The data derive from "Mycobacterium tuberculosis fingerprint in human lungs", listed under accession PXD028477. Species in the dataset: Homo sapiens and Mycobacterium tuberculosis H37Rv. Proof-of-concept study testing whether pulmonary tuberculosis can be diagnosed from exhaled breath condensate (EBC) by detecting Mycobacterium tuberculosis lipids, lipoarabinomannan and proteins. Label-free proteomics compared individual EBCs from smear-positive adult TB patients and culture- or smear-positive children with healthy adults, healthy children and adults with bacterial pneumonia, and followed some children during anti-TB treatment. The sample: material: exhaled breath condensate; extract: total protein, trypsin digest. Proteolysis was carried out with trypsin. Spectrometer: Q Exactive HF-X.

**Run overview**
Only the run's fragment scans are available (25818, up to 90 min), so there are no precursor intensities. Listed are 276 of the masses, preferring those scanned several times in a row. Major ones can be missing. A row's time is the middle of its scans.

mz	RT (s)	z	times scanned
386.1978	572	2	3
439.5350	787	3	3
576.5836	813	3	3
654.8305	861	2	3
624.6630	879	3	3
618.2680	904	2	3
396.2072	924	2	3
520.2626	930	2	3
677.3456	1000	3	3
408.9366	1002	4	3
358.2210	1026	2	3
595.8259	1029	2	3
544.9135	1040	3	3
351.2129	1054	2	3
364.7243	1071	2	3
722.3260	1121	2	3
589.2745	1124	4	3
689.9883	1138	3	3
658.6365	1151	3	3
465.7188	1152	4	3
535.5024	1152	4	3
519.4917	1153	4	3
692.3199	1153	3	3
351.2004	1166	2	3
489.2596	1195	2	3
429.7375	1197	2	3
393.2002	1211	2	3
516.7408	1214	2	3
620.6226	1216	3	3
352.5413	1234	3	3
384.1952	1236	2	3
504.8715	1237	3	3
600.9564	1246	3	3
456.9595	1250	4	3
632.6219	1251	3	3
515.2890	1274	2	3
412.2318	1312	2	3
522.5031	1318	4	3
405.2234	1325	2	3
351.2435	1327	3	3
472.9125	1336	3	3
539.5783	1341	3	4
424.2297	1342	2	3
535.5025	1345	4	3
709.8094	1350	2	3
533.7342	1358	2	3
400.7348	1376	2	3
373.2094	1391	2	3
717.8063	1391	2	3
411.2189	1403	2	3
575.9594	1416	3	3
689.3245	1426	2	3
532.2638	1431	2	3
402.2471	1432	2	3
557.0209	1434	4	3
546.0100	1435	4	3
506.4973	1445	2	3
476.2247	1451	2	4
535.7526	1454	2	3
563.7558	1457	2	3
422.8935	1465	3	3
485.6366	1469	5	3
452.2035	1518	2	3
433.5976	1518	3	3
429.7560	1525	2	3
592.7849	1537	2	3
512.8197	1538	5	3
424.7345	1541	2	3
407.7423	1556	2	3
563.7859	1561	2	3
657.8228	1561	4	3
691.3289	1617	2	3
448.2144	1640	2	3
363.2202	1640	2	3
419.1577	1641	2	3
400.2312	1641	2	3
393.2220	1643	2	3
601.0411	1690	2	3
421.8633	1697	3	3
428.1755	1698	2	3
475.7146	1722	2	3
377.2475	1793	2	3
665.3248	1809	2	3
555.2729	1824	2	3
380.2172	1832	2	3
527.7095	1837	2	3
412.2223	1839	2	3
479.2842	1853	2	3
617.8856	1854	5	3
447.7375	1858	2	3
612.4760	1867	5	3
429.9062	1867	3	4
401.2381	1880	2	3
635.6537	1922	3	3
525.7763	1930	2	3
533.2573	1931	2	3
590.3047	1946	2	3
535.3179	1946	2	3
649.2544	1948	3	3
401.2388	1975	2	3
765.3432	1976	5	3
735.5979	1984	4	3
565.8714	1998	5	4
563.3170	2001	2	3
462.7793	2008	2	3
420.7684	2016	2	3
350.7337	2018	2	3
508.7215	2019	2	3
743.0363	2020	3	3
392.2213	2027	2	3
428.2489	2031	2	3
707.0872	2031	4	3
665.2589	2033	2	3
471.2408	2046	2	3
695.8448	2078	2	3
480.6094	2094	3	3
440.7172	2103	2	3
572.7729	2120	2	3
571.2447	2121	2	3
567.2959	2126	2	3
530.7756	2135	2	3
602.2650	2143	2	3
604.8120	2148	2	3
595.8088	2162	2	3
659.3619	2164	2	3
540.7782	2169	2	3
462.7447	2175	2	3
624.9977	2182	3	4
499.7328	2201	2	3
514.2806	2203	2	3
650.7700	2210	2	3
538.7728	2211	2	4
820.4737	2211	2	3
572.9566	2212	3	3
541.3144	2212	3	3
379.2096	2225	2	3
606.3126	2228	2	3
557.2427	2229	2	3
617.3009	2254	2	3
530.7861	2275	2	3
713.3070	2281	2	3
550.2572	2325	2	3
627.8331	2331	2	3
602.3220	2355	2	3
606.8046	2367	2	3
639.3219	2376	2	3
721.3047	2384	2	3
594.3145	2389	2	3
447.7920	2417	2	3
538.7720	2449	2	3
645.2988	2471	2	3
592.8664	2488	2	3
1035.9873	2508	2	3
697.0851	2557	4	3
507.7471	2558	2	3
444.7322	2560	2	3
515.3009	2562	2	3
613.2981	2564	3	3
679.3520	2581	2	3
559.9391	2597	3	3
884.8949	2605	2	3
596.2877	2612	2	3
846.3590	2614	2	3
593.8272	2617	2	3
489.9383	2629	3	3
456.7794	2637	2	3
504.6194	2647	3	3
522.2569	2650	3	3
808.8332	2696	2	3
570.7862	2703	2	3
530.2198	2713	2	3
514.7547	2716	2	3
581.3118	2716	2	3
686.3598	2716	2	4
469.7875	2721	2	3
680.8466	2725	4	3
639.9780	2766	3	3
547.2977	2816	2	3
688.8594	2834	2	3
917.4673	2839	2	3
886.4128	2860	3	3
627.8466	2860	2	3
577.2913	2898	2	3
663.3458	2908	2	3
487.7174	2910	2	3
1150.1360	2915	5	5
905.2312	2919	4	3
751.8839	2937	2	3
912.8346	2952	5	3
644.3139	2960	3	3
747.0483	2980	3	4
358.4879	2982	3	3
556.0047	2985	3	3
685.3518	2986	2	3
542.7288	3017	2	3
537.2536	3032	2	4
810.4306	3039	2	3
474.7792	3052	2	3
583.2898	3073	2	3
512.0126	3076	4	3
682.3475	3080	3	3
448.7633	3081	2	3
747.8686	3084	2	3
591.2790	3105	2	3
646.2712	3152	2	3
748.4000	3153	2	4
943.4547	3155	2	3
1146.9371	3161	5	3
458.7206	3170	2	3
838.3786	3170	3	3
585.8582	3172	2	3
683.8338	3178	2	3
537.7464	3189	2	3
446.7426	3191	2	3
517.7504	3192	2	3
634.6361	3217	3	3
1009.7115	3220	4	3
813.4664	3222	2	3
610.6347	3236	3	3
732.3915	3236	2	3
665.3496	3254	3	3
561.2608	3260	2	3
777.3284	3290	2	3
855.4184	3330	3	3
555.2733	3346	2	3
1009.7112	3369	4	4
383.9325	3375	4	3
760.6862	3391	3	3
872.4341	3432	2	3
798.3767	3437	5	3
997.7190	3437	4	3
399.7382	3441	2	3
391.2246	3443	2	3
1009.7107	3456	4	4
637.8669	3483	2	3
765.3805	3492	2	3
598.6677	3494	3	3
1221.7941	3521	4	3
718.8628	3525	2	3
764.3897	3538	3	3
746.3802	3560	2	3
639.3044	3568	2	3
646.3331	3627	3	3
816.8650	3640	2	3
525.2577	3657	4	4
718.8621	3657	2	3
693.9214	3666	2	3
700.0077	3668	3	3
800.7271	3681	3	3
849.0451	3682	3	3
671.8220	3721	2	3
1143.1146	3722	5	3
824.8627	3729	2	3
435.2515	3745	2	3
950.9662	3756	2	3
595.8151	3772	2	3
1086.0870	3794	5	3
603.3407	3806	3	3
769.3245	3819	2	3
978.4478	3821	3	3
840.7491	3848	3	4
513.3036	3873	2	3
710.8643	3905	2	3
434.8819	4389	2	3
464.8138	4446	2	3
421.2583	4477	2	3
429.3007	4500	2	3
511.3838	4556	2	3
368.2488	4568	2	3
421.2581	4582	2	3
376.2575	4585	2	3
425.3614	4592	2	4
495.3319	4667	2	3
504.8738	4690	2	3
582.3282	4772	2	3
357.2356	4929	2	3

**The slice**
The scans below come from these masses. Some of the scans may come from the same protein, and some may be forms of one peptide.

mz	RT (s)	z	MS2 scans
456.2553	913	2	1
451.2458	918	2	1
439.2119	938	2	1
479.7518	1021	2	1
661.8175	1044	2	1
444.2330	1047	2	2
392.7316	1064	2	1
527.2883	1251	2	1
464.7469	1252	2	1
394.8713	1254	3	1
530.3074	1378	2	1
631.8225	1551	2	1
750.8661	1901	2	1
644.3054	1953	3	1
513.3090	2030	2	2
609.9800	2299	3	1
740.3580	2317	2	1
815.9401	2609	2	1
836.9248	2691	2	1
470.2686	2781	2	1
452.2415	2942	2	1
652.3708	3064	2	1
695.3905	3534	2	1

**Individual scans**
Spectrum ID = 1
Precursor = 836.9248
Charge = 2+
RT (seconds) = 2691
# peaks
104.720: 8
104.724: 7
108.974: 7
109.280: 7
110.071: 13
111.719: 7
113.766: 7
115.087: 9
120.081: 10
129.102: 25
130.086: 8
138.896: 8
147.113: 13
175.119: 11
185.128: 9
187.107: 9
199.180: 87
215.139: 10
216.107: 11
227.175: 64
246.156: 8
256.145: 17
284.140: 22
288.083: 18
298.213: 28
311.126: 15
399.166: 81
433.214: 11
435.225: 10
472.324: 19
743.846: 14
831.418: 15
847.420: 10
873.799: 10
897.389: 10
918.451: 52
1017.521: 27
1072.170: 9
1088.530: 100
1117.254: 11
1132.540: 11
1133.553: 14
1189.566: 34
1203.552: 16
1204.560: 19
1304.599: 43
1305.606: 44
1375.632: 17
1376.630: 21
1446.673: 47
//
Peak labels:
y1 175.12
y2 246.16
y4 472.32
y7 831.42
y8 918.45
y9 1017.52
y10 1132.54
y11 1189.57
y12 1304.60
y13 1375.63
y14 1446.67
b2 227.18
b3 298.21
a2 199.18
int(IA) 185.13
int(VS) 187.11
int(DGD) 288.08
y10 isotope 1133.55
y12 isotope 1305.61
y13 isotope 1376.63
Sequence: IIAADGDVSDEDLIAR
Assignment confidence: 99%
Source protein: DNA gyrase subunit A (gyrA, P9WG47, Mycobacterium tuberculosis)

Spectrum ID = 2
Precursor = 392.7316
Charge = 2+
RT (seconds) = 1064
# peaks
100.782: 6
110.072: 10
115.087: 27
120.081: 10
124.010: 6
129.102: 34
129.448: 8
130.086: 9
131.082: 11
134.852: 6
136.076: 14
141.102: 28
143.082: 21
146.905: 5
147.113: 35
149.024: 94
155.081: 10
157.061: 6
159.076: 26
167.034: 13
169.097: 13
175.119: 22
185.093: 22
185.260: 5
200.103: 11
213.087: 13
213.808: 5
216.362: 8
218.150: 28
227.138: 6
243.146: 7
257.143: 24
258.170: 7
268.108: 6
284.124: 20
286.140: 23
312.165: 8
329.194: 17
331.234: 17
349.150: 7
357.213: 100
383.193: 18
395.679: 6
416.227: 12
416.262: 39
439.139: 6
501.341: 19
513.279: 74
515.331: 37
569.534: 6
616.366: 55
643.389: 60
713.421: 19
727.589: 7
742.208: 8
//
Peak labels:
y1 147.11
y2 218.15
y3 331.23
y5 501.34
y6 616.37
y7 713.42
y7++ 357.21
b2 169.10
b3 284.12
y1-H2O 129.10
y1-NH3 130.09
a2 141.10
int(DAV) 286.14
int(PDAV) 383.19
Sequence: APDAVIAK
Assignment confidence: 99%
Source protein: Valine--tRNA ligase (valS, P9WFS9, Mycobacterium tuberculosis)

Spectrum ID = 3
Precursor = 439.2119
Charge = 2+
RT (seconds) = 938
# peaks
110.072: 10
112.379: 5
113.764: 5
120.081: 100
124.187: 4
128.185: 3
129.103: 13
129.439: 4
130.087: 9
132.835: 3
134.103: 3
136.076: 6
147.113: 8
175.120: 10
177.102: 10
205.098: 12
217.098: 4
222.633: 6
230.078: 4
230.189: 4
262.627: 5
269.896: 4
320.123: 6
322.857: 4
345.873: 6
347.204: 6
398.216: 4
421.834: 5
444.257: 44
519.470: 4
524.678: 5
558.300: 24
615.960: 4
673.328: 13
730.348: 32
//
Peak labels:
y1 175.12
y3 347.20
y4 444.26
y4++ 222.63
y5 558.30
y6 673.33
y7 730.35
b2 205.10
b3 320.12
a2 177.10
int(DN) 230.08
imm. F 120.08
Sequence: FGDNPATR
Assignment confidence: 99%
Source protein: Uncharacterized protein Rv0250c (Rv0250c, O53672, Mycobacterium tuberculosis)

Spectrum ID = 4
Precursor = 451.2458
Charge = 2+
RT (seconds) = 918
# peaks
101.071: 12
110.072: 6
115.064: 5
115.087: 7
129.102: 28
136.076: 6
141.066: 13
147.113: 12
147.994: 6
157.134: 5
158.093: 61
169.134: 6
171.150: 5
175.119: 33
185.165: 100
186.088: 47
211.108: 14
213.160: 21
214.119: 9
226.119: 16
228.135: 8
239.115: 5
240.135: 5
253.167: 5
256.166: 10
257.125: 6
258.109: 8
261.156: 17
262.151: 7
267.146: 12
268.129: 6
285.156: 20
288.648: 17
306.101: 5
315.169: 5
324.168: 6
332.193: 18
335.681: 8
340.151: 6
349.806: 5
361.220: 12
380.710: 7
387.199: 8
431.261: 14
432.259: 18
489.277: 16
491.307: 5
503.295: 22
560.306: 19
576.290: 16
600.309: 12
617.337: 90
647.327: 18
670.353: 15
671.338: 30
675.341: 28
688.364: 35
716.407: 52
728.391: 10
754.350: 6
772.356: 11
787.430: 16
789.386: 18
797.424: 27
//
Peak labels:
y1 175.12
y2 262.15
y3 361.22
y4 432.26
y5 503.30
y6 617.34
y7 716.41
b2 186.09
b3 285.16
y6-NH3 600.31
b3-H2O 267.15
b3-NH3 268.13
a2 158.09
int(NAA) 257.13
Sequence: NAVNAAVSR
Assignment confidence: 99%
Source protein: Enoyl-CoA hydratase EchA19 (echA1, P96404, Mycobacterium tuberculosis)

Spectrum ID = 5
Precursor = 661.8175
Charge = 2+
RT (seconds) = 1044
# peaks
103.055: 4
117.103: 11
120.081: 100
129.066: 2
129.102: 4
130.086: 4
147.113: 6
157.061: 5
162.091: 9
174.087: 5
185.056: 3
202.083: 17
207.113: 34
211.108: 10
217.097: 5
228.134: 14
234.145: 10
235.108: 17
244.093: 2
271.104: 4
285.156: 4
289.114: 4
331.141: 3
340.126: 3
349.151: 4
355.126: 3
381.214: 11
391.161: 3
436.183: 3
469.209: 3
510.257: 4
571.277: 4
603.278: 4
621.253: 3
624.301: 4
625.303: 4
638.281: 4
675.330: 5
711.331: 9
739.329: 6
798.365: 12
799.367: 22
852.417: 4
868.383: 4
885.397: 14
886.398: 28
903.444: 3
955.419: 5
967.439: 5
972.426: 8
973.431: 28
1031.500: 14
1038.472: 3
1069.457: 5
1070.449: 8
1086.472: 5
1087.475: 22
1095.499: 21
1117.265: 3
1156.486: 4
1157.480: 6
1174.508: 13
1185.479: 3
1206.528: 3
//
Peak labels:
y1 147.11
y5 638.28
y6 739.33
y7 852.42
y8 967.44
y9 1038.47
y10 1095.50
b2 228.13
b3 285.16
y1-H2O 129.10
y1-NH3 130.09
y5-NH3 621.25
y6-CH4SO 675.33
y8-CH4SO 903.44
y10-CH4SO 1031.50
y11-NH3 1206.53
y11-H2O++ 603.28
b2-NH3 211.11
Sequence: VQGADLTQM(ox)TDK
Assignment confidence: 99%
Source protein: Broad-specificity linear acyl-CoA dehydrogenase FadE5 (fadE5, O53666, Mycobacterium tuberculosis)

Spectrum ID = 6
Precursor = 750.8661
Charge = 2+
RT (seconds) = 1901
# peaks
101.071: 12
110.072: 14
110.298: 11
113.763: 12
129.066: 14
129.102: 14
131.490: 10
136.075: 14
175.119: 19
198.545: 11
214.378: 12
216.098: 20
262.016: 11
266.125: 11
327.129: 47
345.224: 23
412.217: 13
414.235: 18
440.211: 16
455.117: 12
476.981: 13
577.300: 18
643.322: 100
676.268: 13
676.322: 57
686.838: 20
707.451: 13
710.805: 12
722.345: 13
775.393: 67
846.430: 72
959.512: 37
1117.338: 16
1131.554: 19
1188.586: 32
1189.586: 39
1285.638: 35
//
Peak labels:
y1 175.12
y3 345.22
y6 676.32
y7 775.39
y8 846.43
y9 959.51
y11 1131.55
y12 1188.59
y13 1285.64
y13++ 643.32
y14++ 686.84
b2 129.07
b3 216.10
a2 101.07
int(PGGD) 327.13
int(PGGDL) 440.21
y12 isotope 1189.59
Sequence: GASPGGDLAVSEDAVR
Assignment confidence: 99%
Source protein: Valine--tRNA ligase (valS, P9WFS9, Mycobacterium tuberculosis)

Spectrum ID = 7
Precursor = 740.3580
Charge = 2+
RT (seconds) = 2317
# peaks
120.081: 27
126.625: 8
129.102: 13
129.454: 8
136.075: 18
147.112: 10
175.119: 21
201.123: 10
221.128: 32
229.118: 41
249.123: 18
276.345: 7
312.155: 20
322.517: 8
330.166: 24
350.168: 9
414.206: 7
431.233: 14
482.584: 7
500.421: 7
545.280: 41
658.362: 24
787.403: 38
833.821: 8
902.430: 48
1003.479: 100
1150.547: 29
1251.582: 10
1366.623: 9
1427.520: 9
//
Peak labels:
y1 175.12
y3 431.23
y4 545.28
y5 658.36
y6 787.40
y7 902.43
y8 1003.48
y9 1150.55
y10 1251.58
y11 1366.62
b2 229.12
b3 330.17
y3-NH3 414.21
b3-H2O 312.16
a2 201.12
int(TF-CO) 221.13
int(TF) 249.12
int(TFT) 350.17
imm. F 120.08
Sequence: LDTFTDELNQQR
Assignment confidence: 99%
Source protein: Possible Mce-family lipoprotein LprK (Mce-family lipoprotein Mce1E) (lprK, O07417, Mycobacterium tuberculosis)

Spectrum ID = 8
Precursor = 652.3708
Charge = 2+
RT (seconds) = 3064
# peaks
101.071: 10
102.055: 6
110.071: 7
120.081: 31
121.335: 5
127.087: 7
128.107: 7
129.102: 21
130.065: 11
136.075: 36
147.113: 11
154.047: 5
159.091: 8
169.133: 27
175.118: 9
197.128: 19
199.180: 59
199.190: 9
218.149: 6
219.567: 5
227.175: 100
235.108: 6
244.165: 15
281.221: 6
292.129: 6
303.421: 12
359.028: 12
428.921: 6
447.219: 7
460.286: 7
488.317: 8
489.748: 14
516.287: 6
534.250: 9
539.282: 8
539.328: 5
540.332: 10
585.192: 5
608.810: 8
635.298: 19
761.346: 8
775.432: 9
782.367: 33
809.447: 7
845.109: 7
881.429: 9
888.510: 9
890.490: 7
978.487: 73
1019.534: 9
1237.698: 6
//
Peak labels:
y1 147.11
y2 218.15
y4 447.22
y5 534.25
y6 635.30
y7 782.37
y8 881.43
y9 978.49
y9++ 489.75
y10++ 539.28
b2 227.18
y1-H2O 129.10
a2 199.18
int(VP-CO) 169.13
int(VP) 197.13
imm. F 120.08
Sequence: ILVPVFTSNDAK
Assignment confidence: 90%
Source protein: Enoyl-CoA hydratase EchA19 (echA1, P96404, Mycobacterium tuberculosis)

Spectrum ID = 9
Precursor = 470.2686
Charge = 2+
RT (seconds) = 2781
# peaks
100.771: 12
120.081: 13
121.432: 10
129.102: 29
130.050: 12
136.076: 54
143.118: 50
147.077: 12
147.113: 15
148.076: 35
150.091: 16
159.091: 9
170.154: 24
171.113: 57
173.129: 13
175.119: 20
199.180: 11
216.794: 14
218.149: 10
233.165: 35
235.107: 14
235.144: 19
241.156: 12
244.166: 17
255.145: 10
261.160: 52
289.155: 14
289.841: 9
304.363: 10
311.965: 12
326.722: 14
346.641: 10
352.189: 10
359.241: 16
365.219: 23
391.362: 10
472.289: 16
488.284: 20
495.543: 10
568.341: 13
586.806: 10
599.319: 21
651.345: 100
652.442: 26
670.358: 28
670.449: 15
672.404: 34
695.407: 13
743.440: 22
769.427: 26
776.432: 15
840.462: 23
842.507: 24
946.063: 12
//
Peak labels:
y1 147.11
y2 218.15
y3 365.22
y5 599.32
y6 670.36
y7 769.43
y8 840.46
b2 171.11
y1-H2O 129.10
a2 143.12
imm. F 120.08
Sequence: VAVASFFAK
Assignment confidence: 99%
Source protein: Broad-specificity linear acyl-CoA dehydrogenase FadE5 (fadE5, O53666, Mycobacterium tuberculosis)

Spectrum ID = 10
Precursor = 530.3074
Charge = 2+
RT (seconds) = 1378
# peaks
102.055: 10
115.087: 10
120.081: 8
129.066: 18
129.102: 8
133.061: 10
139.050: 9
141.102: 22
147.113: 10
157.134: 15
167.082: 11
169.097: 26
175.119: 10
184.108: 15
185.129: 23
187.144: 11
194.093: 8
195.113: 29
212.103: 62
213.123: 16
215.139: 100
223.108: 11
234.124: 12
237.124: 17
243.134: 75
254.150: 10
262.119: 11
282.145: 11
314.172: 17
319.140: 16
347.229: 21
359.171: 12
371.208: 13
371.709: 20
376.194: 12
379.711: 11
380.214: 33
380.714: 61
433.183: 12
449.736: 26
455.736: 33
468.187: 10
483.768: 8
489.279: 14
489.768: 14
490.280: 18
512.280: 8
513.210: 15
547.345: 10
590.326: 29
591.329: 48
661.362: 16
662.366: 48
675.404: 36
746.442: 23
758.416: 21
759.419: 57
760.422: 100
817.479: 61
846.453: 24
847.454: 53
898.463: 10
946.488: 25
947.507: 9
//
Peak labels:
y1 147.11
y3 347.23
y5 547.35
y7 675.40
y8 746.44
y9 817.48
b2 243.13
b3 314.17
y1-H2O 129.10
a2 215.14
imm. E 102.06
Sequence: LEAAGATVTVK
Assignment confidence: 99%
Source protein: Large ribosomal subunit protein bL12 (rplL, P9WHE3, Mycobacterium tuberculosis)

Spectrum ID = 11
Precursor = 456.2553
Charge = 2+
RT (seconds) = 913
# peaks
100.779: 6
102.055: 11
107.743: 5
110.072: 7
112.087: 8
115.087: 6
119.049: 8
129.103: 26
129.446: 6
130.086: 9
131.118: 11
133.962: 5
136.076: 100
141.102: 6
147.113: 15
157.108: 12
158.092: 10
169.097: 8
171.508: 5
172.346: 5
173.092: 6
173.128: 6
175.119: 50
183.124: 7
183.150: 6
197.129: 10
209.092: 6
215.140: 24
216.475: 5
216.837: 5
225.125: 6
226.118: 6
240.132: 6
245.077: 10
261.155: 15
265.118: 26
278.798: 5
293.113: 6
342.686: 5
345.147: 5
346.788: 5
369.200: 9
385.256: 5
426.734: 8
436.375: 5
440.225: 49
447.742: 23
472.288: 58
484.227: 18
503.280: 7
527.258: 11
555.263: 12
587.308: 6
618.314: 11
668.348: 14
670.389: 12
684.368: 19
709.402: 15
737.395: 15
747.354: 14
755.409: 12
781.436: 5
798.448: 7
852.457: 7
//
Peak labels:
y1 175.12
y3 385.26
y4 472.29
y6 684.37
y6++ 342.69
y7 755.41
b4 440.23
b5 527.26
b7 737.40
b7++ 369.20
y1-H2O 157.11
y1-NH3 158.09
a7 709.40
prec-NH3++ 447.74
imm. R-NH3 112.09
Sequence: RAPDSPLR
Assignment confidence: 99%
Source protein: Maltokinase (mak, O07177, Mycobacterium tuberculosis)

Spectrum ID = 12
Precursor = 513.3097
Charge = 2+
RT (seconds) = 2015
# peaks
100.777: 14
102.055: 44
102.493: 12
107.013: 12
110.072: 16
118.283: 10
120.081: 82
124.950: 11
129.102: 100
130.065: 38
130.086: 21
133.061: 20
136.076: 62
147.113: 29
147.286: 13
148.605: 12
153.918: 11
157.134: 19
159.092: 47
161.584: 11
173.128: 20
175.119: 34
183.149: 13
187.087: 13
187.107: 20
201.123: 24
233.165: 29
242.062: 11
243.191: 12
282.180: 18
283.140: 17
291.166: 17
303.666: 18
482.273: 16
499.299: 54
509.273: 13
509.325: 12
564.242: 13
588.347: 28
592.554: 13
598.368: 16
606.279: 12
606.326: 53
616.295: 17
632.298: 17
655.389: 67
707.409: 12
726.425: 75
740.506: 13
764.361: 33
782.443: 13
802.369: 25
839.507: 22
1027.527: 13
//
Peak labels:
y1 175.12
y4 499.30
y5 598.37
y6 655.39
y7 726.43
y8 839.51
b2 187.11
y4-NH3 482.27
b3-H2O 282.18
Sequence: VSIAGVPVQR
Assignment confidence: 99%
Source protein: Putative acetyl-hydrolase LipR (lipR, P9WK85, Mycobacterium tuberculosis)
Probably co-isolated: KAADETWEPFASGK (3+), giving y1 147.11, y3 291.17, y5 509.27, y6 606.33, b6 616.30, b7 802.37

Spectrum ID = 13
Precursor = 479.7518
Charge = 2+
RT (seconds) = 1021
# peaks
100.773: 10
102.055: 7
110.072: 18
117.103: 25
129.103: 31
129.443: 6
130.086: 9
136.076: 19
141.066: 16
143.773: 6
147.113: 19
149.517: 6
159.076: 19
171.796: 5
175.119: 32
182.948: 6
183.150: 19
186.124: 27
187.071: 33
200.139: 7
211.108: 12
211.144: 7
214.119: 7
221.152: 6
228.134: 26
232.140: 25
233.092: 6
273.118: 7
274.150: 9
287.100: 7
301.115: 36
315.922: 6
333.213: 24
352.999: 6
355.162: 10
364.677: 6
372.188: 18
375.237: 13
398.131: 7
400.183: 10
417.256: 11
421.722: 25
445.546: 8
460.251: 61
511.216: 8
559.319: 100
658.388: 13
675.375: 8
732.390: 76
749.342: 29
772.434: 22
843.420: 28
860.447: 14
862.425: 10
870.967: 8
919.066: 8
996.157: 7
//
Peak labels:
y1 175.12
y2 232.14
y4 460.25
y5 559.32
y6 658.39
y7 772.43
b2 187.07
b3 301.12
b4 400.18
a2 159.08
a3 273.12
a4 372.19
imm. E 102.06
Sequence: GENVVVEGR
Assignment confidence: 99%
Source protein: Enoyl-CoA hydratase EchA19 (echA1, P96404, Mycobacterium tuberculosis)

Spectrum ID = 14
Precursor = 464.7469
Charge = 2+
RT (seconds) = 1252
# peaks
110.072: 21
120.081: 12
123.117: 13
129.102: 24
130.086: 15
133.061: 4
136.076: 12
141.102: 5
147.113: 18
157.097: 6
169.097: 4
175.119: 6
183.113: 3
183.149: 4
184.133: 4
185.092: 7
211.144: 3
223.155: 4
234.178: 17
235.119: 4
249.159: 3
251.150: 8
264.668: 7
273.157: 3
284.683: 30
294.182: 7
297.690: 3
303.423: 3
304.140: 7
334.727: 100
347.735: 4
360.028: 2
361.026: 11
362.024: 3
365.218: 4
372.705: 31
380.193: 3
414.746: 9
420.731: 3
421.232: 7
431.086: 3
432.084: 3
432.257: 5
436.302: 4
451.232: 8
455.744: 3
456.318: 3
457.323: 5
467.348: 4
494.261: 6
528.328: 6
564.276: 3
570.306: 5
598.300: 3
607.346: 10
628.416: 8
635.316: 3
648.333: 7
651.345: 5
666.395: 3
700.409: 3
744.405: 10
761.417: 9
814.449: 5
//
Peak labels:
y1 147.11
y2 294.18
y3 365.22
y4 494.26
y5 607.35
y6 744.41
y6++ 372.71
y7++ 421.23
b2 185.09
b5 564.28
b6 635.32
y1-H2O 129.10
y1-NH3 130.09
b3-H2O 304.14
a2 157.10
prec-H2O++ 455.74
int(HLE) 380.19
int(HLEA) 451.23
imm. H 110.07
imm. F 120.08
Sequence: SPHLEAFK
Assignment confidence: 99%
Source protein: Chaperone protein HtpG (htpG, P9WMJ7, Mycobacterium tuberculosis)

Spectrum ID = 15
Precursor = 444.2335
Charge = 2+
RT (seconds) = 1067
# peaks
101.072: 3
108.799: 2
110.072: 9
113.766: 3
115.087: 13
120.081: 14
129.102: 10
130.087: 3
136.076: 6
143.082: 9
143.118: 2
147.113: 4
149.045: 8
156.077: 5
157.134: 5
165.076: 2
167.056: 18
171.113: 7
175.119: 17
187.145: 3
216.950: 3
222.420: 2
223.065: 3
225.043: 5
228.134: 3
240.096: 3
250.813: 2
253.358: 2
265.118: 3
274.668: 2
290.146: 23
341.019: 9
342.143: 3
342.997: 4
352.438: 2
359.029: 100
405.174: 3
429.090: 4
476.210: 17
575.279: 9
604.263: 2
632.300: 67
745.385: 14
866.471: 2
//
Peak labels:
y1 175.12
y2 290.15
y3 405.17
y4 476.21
y5 575.28
y6 632.30
y7 745.39
b2 143.08
a2 115.09
int(GVA) 228.13
Sequence: AAIGVADDR
Assignment confidence: 99%
Source protein: Maltokinase (mak, O07177, Mycobacterium tuberculosis)

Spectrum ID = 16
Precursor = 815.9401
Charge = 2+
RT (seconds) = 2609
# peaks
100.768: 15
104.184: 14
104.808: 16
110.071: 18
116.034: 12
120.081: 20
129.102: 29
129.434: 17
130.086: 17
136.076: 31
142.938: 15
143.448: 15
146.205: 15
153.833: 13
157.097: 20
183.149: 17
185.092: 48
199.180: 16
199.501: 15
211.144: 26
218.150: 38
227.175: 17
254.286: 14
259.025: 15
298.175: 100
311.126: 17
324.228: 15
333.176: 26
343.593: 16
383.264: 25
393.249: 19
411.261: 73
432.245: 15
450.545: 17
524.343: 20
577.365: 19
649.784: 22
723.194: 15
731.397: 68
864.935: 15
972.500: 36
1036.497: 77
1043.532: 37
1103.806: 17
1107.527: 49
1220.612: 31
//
Peak labels:
y2 218.15
y3 333.18
y4 432.25
y7 731.40
y10 1036.50
y11 1107.53
y12 1220.61
b2 185.09
b3 298.18
b4 411.26
b5 524.34
y1-H2O 129.10
y1-NH3 130.09
y10-CH4SO 972.50
y11-CH4SO 1043.53
b4-H2O 393.25
b6-H2O 577.37
a2 157.10
a4 383.26
int(PI-CO) 183.15
int(IL-CO) 199.18
int(PI) 211.14
int(IL) 227.18
int(PIL) 324.23
Sequence: SPILLAGM(ox)TPTTVDAK
Assignment confidence: 99%
Source protein: Probable fatty acid synthase Fas (Fatty acid synthetase) (fas, P95029, Mycobacterium tuberculosis)

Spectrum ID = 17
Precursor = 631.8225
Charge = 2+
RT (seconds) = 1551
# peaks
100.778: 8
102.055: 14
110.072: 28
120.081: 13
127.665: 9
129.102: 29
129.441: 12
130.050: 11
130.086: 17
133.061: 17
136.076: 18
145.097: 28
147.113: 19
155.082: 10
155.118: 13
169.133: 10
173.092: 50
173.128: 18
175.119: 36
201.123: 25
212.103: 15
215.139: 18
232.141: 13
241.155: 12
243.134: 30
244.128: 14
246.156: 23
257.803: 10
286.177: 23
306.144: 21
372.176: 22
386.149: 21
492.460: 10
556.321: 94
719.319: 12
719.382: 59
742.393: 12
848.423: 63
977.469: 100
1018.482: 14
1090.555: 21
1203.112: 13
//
Peak labels:
y1 175.12
y2 232.14
y5 556.32
y6 719.38
y7 848.42
y8 977.47
y9 1090.56
b2 173.09
b3 286.18
b2-H2O 155.08
a2 145.10
int(IE-CO) 215.14
int(IE) 243.13
int(IEE) 372.18
imm. E 102.06
imm. Y 136.08
Sequence: TAIEEYPVQGR
Assignment confidence: 99%
Source protein: DNA gyrase subunit A (gyrA, P9WG47, Mycobacterium tuberculosis)

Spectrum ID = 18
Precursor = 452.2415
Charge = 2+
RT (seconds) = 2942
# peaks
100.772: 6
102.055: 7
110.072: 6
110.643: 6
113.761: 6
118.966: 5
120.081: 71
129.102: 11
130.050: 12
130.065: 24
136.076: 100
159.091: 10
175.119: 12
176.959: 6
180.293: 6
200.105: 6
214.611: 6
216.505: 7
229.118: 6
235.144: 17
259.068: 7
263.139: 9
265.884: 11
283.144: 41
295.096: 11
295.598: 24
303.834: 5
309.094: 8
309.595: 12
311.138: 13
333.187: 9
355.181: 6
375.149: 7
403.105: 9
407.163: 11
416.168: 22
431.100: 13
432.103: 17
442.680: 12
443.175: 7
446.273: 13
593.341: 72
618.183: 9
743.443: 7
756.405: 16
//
Peak labels:
y1 175.12
y3 333.19
y4 446.27
y5 593.34
y6 756.41
b2 311.14
a2 283.14
imm. F 120.08
imm. Y 136.08
Sequence: FYFLTGR
Assignment confidence: 99%
Source protein: Serine--tRNA ligase (serS, P9WFT7, Mycobacterium tuberculosis)

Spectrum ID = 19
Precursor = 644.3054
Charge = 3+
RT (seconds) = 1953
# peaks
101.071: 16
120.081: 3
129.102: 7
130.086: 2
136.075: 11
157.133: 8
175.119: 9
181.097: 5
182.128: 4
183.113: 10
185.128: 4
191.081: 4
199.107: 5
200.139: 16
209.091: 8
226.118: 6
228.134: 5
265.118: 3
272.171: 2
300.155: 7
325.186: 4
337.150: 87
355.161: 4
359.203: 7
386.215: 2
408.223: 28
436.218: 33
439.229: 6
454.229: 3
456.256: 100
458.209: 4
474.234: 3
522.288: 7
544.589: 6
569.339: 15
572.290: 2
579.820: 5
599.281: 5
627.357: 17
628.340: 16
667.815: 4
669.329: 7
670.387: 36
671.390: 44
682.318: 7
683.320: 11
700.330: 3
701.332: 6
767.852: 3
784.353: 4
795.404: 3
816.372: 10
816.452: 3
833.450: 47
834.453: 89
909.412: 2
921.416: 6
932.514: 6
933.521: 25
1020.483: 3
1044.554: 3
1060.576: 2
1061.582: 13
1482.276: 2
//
Peak labels:
y1 175.12
y2 272.17
y3 386.22
y6 669.33
y7 784.35
y8 921.42
y9 1020.48
y11++ 667.82
y13++ 767.85
y14++ 816.37
y14+++ 544.59
y16++ 909.41
b2 185.13
b3 300.16
a2 157.13
imm. Q 101.07
Sequence: IADPAEWQVHDGPENPR
Assignment confidence: 90%
Source protein: Probable fatty acid synthase Fas (Fatty acid synthetase) (fas, P95029, Mycobacterium tuberculosis)
Probably co-isolated: EPQVYTLPPSR (2+), giving b3 355.16, y3 359.20, b4 454.23, y4 456.26, y5 569.34, y6 670.39, y7 833.45, y8 932.51, y9 1060.58

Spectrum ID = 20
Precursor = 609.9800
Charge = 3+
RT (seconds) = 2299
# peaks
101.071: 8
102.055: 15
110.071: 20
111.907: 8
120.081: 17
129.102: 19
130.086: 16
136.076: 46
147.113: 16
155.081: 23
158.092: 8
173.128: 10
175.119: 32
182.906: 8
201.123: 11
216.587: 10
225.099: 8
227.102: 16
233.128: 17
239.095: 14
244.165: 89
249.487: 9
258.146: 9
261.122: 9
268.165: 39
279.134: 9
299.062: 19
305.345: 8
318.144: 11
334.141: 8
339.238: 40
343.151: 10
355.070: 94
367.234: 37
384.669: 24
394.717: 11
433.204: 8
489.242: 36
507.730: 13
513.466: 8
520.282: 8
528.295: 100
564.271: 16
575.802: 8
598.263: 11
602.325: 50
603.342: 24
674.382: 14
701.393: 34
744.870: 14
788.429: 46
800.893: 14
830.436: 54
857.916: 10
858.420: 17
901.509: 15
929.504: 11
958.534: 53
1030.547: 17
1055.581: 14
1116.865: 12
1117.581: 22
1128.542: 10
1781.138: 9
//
Peak labels:
y1 175.12
y4 489.24
y5 602.33
y6 701.39
y7 830.44
y8 929.50
y9 1030.55
y10 1117.58
y13++ 744.87
y15++ 857.92
b10++ 564.27
y1-NH3 158.09
int(PEYAH) 598.26
imm. E 102.06
imm. H 110.07
imm. Y 136.08
y15++ isotope 858.42
Sequence: LPEYAHSTVEVLNAER
Assignment confidence: 99%
Source protein: Probable fatty acid synthase Fas (Fatty acid synthetase) (fas, P95029, Mycobacterium tuberculosis)
Probably co-isolated: YPGLNATEVVR (2+), giving b2 261.12, b3 318.14, y5 603.34, y6 674.38, y7 788.43, y8 901.51, y9 958.53, y10 1055.58

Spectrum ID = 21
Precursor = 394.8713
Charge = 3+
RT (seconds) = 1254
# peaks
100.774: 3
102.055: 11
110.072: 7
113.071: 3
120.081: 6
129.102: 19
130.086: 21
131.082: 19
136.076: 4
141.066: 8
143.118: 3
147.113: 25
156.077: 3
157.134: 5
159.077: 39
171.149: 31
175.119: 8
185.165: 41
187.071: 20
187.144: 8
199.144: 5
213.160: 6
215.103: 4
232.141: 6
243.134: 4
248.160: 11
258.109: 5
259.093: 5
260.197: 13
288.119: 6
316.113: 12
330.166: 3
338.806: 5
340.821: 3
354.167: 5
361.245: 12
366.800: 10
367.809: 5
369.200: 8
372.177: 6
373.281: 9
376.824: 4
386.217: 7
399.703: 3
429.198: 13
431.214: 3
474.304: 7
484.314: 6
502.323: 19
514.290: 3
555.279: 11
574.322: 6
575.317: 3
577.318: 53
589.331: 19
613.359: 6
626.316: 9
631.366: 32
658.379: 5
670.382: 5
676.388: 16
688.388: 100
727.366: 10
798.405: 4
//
Peak labels:
y1 175.12
y2 232.14
y3 369.20
y4 555.28
y5 626.32
y6 727.37
y7 798.41
y7++ 399.70
b2 199.14
a2 171.15
imm. H 110.07
Sequence: VVDAATAWHGR
Assignment confidence: 90%
Source protein: Probable short-chain type dehydrogenase/reductase (Rv3485c, O06348, Mycobacterium tuberculosis)
Probably co-isolated: TGEELLK (2+), giving y1 147.11, b2 159.08, y2 260.20, b3 288.12, y3 373.28, y4 502.32, y5 631.37, y6 688.39

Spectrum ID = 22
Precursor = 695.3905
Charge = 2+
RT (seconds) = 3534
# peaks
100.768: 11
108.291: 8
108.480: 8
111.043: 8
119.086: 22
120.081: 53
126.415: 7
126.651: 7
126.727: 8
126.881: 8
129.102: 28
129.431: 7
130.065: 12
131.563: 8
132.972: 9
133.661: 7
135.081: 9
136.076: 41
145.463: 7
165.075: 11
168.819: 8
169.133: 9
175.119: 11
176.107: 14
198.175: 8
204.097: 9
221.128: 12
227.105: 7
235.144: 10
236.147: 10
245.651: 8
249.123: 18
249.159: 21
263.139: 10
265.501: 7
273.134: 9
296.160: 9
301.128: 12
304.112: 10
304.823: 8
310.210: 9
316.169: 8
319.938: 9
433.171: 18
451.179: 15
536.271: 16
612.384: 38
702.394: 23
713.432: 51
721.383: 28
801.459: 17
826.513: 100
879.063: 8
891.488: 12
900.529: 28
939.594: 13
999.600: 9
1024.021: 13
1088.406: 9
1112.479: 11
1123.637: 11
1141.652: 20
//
Peak labels:
y1 175.12
y5 612.38
y6 713.43
y7 826.51
y8 939.59
y10 1141.65
b2 249.12
b4 451.18
y10-H2O 1123.64
b4-H2O 433.17
a2 221.13
int(TDS) 304.11
imm. F 120.08
Sequence: FTDSIITPLINR
Assignment confidence: 99%
Source protein: Large-conductance mechanosensitive channel (mscL, P9WJN5, Mycobacterium tuberculosis)

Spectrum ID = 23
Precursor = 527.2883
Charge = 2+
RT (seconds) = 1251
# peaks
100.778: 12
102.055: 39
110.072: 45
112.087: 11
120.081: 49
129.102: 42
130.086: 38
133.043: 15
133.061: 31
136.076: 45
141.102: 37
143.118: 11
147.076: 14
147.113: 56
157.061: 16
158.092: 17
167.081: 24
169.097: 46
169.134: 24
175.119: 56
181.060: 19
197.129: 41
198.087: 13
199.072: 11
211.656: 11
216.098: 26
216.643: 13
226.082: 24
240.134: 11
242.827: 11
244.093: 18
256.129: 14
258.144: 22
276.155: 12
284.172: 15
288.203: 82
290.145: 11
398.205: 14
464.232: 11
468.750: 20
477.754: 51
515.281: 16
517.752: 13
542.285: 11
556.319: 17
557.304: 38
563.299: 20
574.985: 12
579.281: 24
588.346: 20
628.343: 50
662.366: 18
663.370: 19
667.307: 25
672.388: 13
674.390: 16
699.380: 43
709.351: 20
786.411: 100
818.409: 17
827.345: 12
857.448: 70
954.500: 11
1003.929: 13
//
Peak labels:
y1 175.12
y2 288.20
y5 557.30
y6 628.34
y7 699.38
y8 786.41
y9 857.45
y10 954.50
y10++ 477.75
b2 197.13
y1-NH3 158.09
y10-H2O++ 468.75
a2 169.13
int(PAS) 256.13
int(PASAA) 398.21
imm. R-NH3 112.09
Sequence: VPASAAGPDLR
Assignment confidence: 99%
Source protein: Possible flavoprotein (Rv2251, L0TBR2, Mycobacterium tuberculosis)

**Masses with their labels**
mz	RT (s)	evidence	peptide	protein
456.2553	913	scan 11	RAPDSPLR	mak
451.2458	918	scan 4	NAVNAAVSR	echA1
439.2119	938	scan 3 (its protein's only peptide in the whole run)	FGDNPATR	Rv0250c (rests on one peptide)
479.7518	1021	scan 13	GENVVVEGR	echA1
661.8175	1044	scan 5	VQGADLTQM(ox)TDK	fadE5
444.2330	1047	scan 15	AAIGVADDR	mak
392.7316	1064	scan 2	APDAVIAK	valS
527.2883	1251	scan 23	VPASAAGPDLR	Possible flavoprotein (L0TBR2)
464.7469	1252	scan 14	SPHLEAFK	htpG
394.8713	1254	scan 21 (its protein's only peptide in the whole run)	VVDAATAWHGR	Probable short-chain type dehydrogenase/reductase (O06348) (rests on one peptide)
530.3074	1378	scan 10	LEAAGATVTVK	rplL
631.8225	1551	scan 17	TAIEEYPVQGR	gyrA
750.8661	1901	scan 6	GASPGGDLAVSEDAVR	valS
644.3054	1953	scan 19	IADPAEWQVHDGPENPR	fas
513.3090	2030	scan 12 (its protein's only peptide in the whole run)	VSIAGVPVQR	lipR (rests on one peptide)
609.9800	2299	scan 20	LPEYAHSTVEVLNAER	fas
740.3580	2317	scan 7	LDTFTDELNQQR	lprK
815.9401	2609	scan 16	SPILLAGM(ox)TPTTVDAK	fas
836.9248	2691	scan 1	IIAADGDVSDEDLIAR	gyrA
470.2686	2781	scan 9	VAVASFFAK	fadE5
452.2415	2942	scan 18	FYFLTGR	serS
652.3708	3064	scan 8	ILVPVFTSNDAK	echA1
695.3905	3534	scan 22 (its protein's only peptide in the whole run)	FTDSIITPLINR	mscL (rests on one peptide)

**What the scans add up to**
- Scans 1 and 17: 2 peptides of DNA gyrase subunit A (gyrA, P9WG47, Mycobacterium tuberculosis). These scans cover residues 498-513 and 735-745 of its 838 residues.
- Scans 2 and 6: 2 peptides of Valine--tRNA ligase (valS, P9WFS9, Mycobacterium tuberculosis). These scans cover residues 570-585 and 856-863 of its 886 residues.
- Scans 4, 8 and 13: 3 peptides of Enoyl-CoA hydratase EchA19 (echA1, P96404, Mycobacterium tuberculosis). These scans cover residues 34-42, 81-89 and 234-245 of its 262 residues.
- Scans 5 and 9: 2 peptides of Broad-specificity linear acyl-CoA dehydrogenase FadE5 (fadE5, O53666, Mycobacterium tuberculosis). These scans cover residues 327-338 and 575-583 of its 611 residues.
- Scans 11 and 15: 2 peptides of Maltokinase (mak, O07177, Mycobacterium tuberculosis). These scans cover residues 80-88 and 352-359 of its 455 residues.
- Scans 16, 19 and 20: 3 peptides of Probable fatty acid synthase Fas (Fatty acid synthetase) (fas, P95029, Mycobacterium tuberculosis). These scans cover residues 418-433, 956-972 and 1705-1720 of its 3069 residues.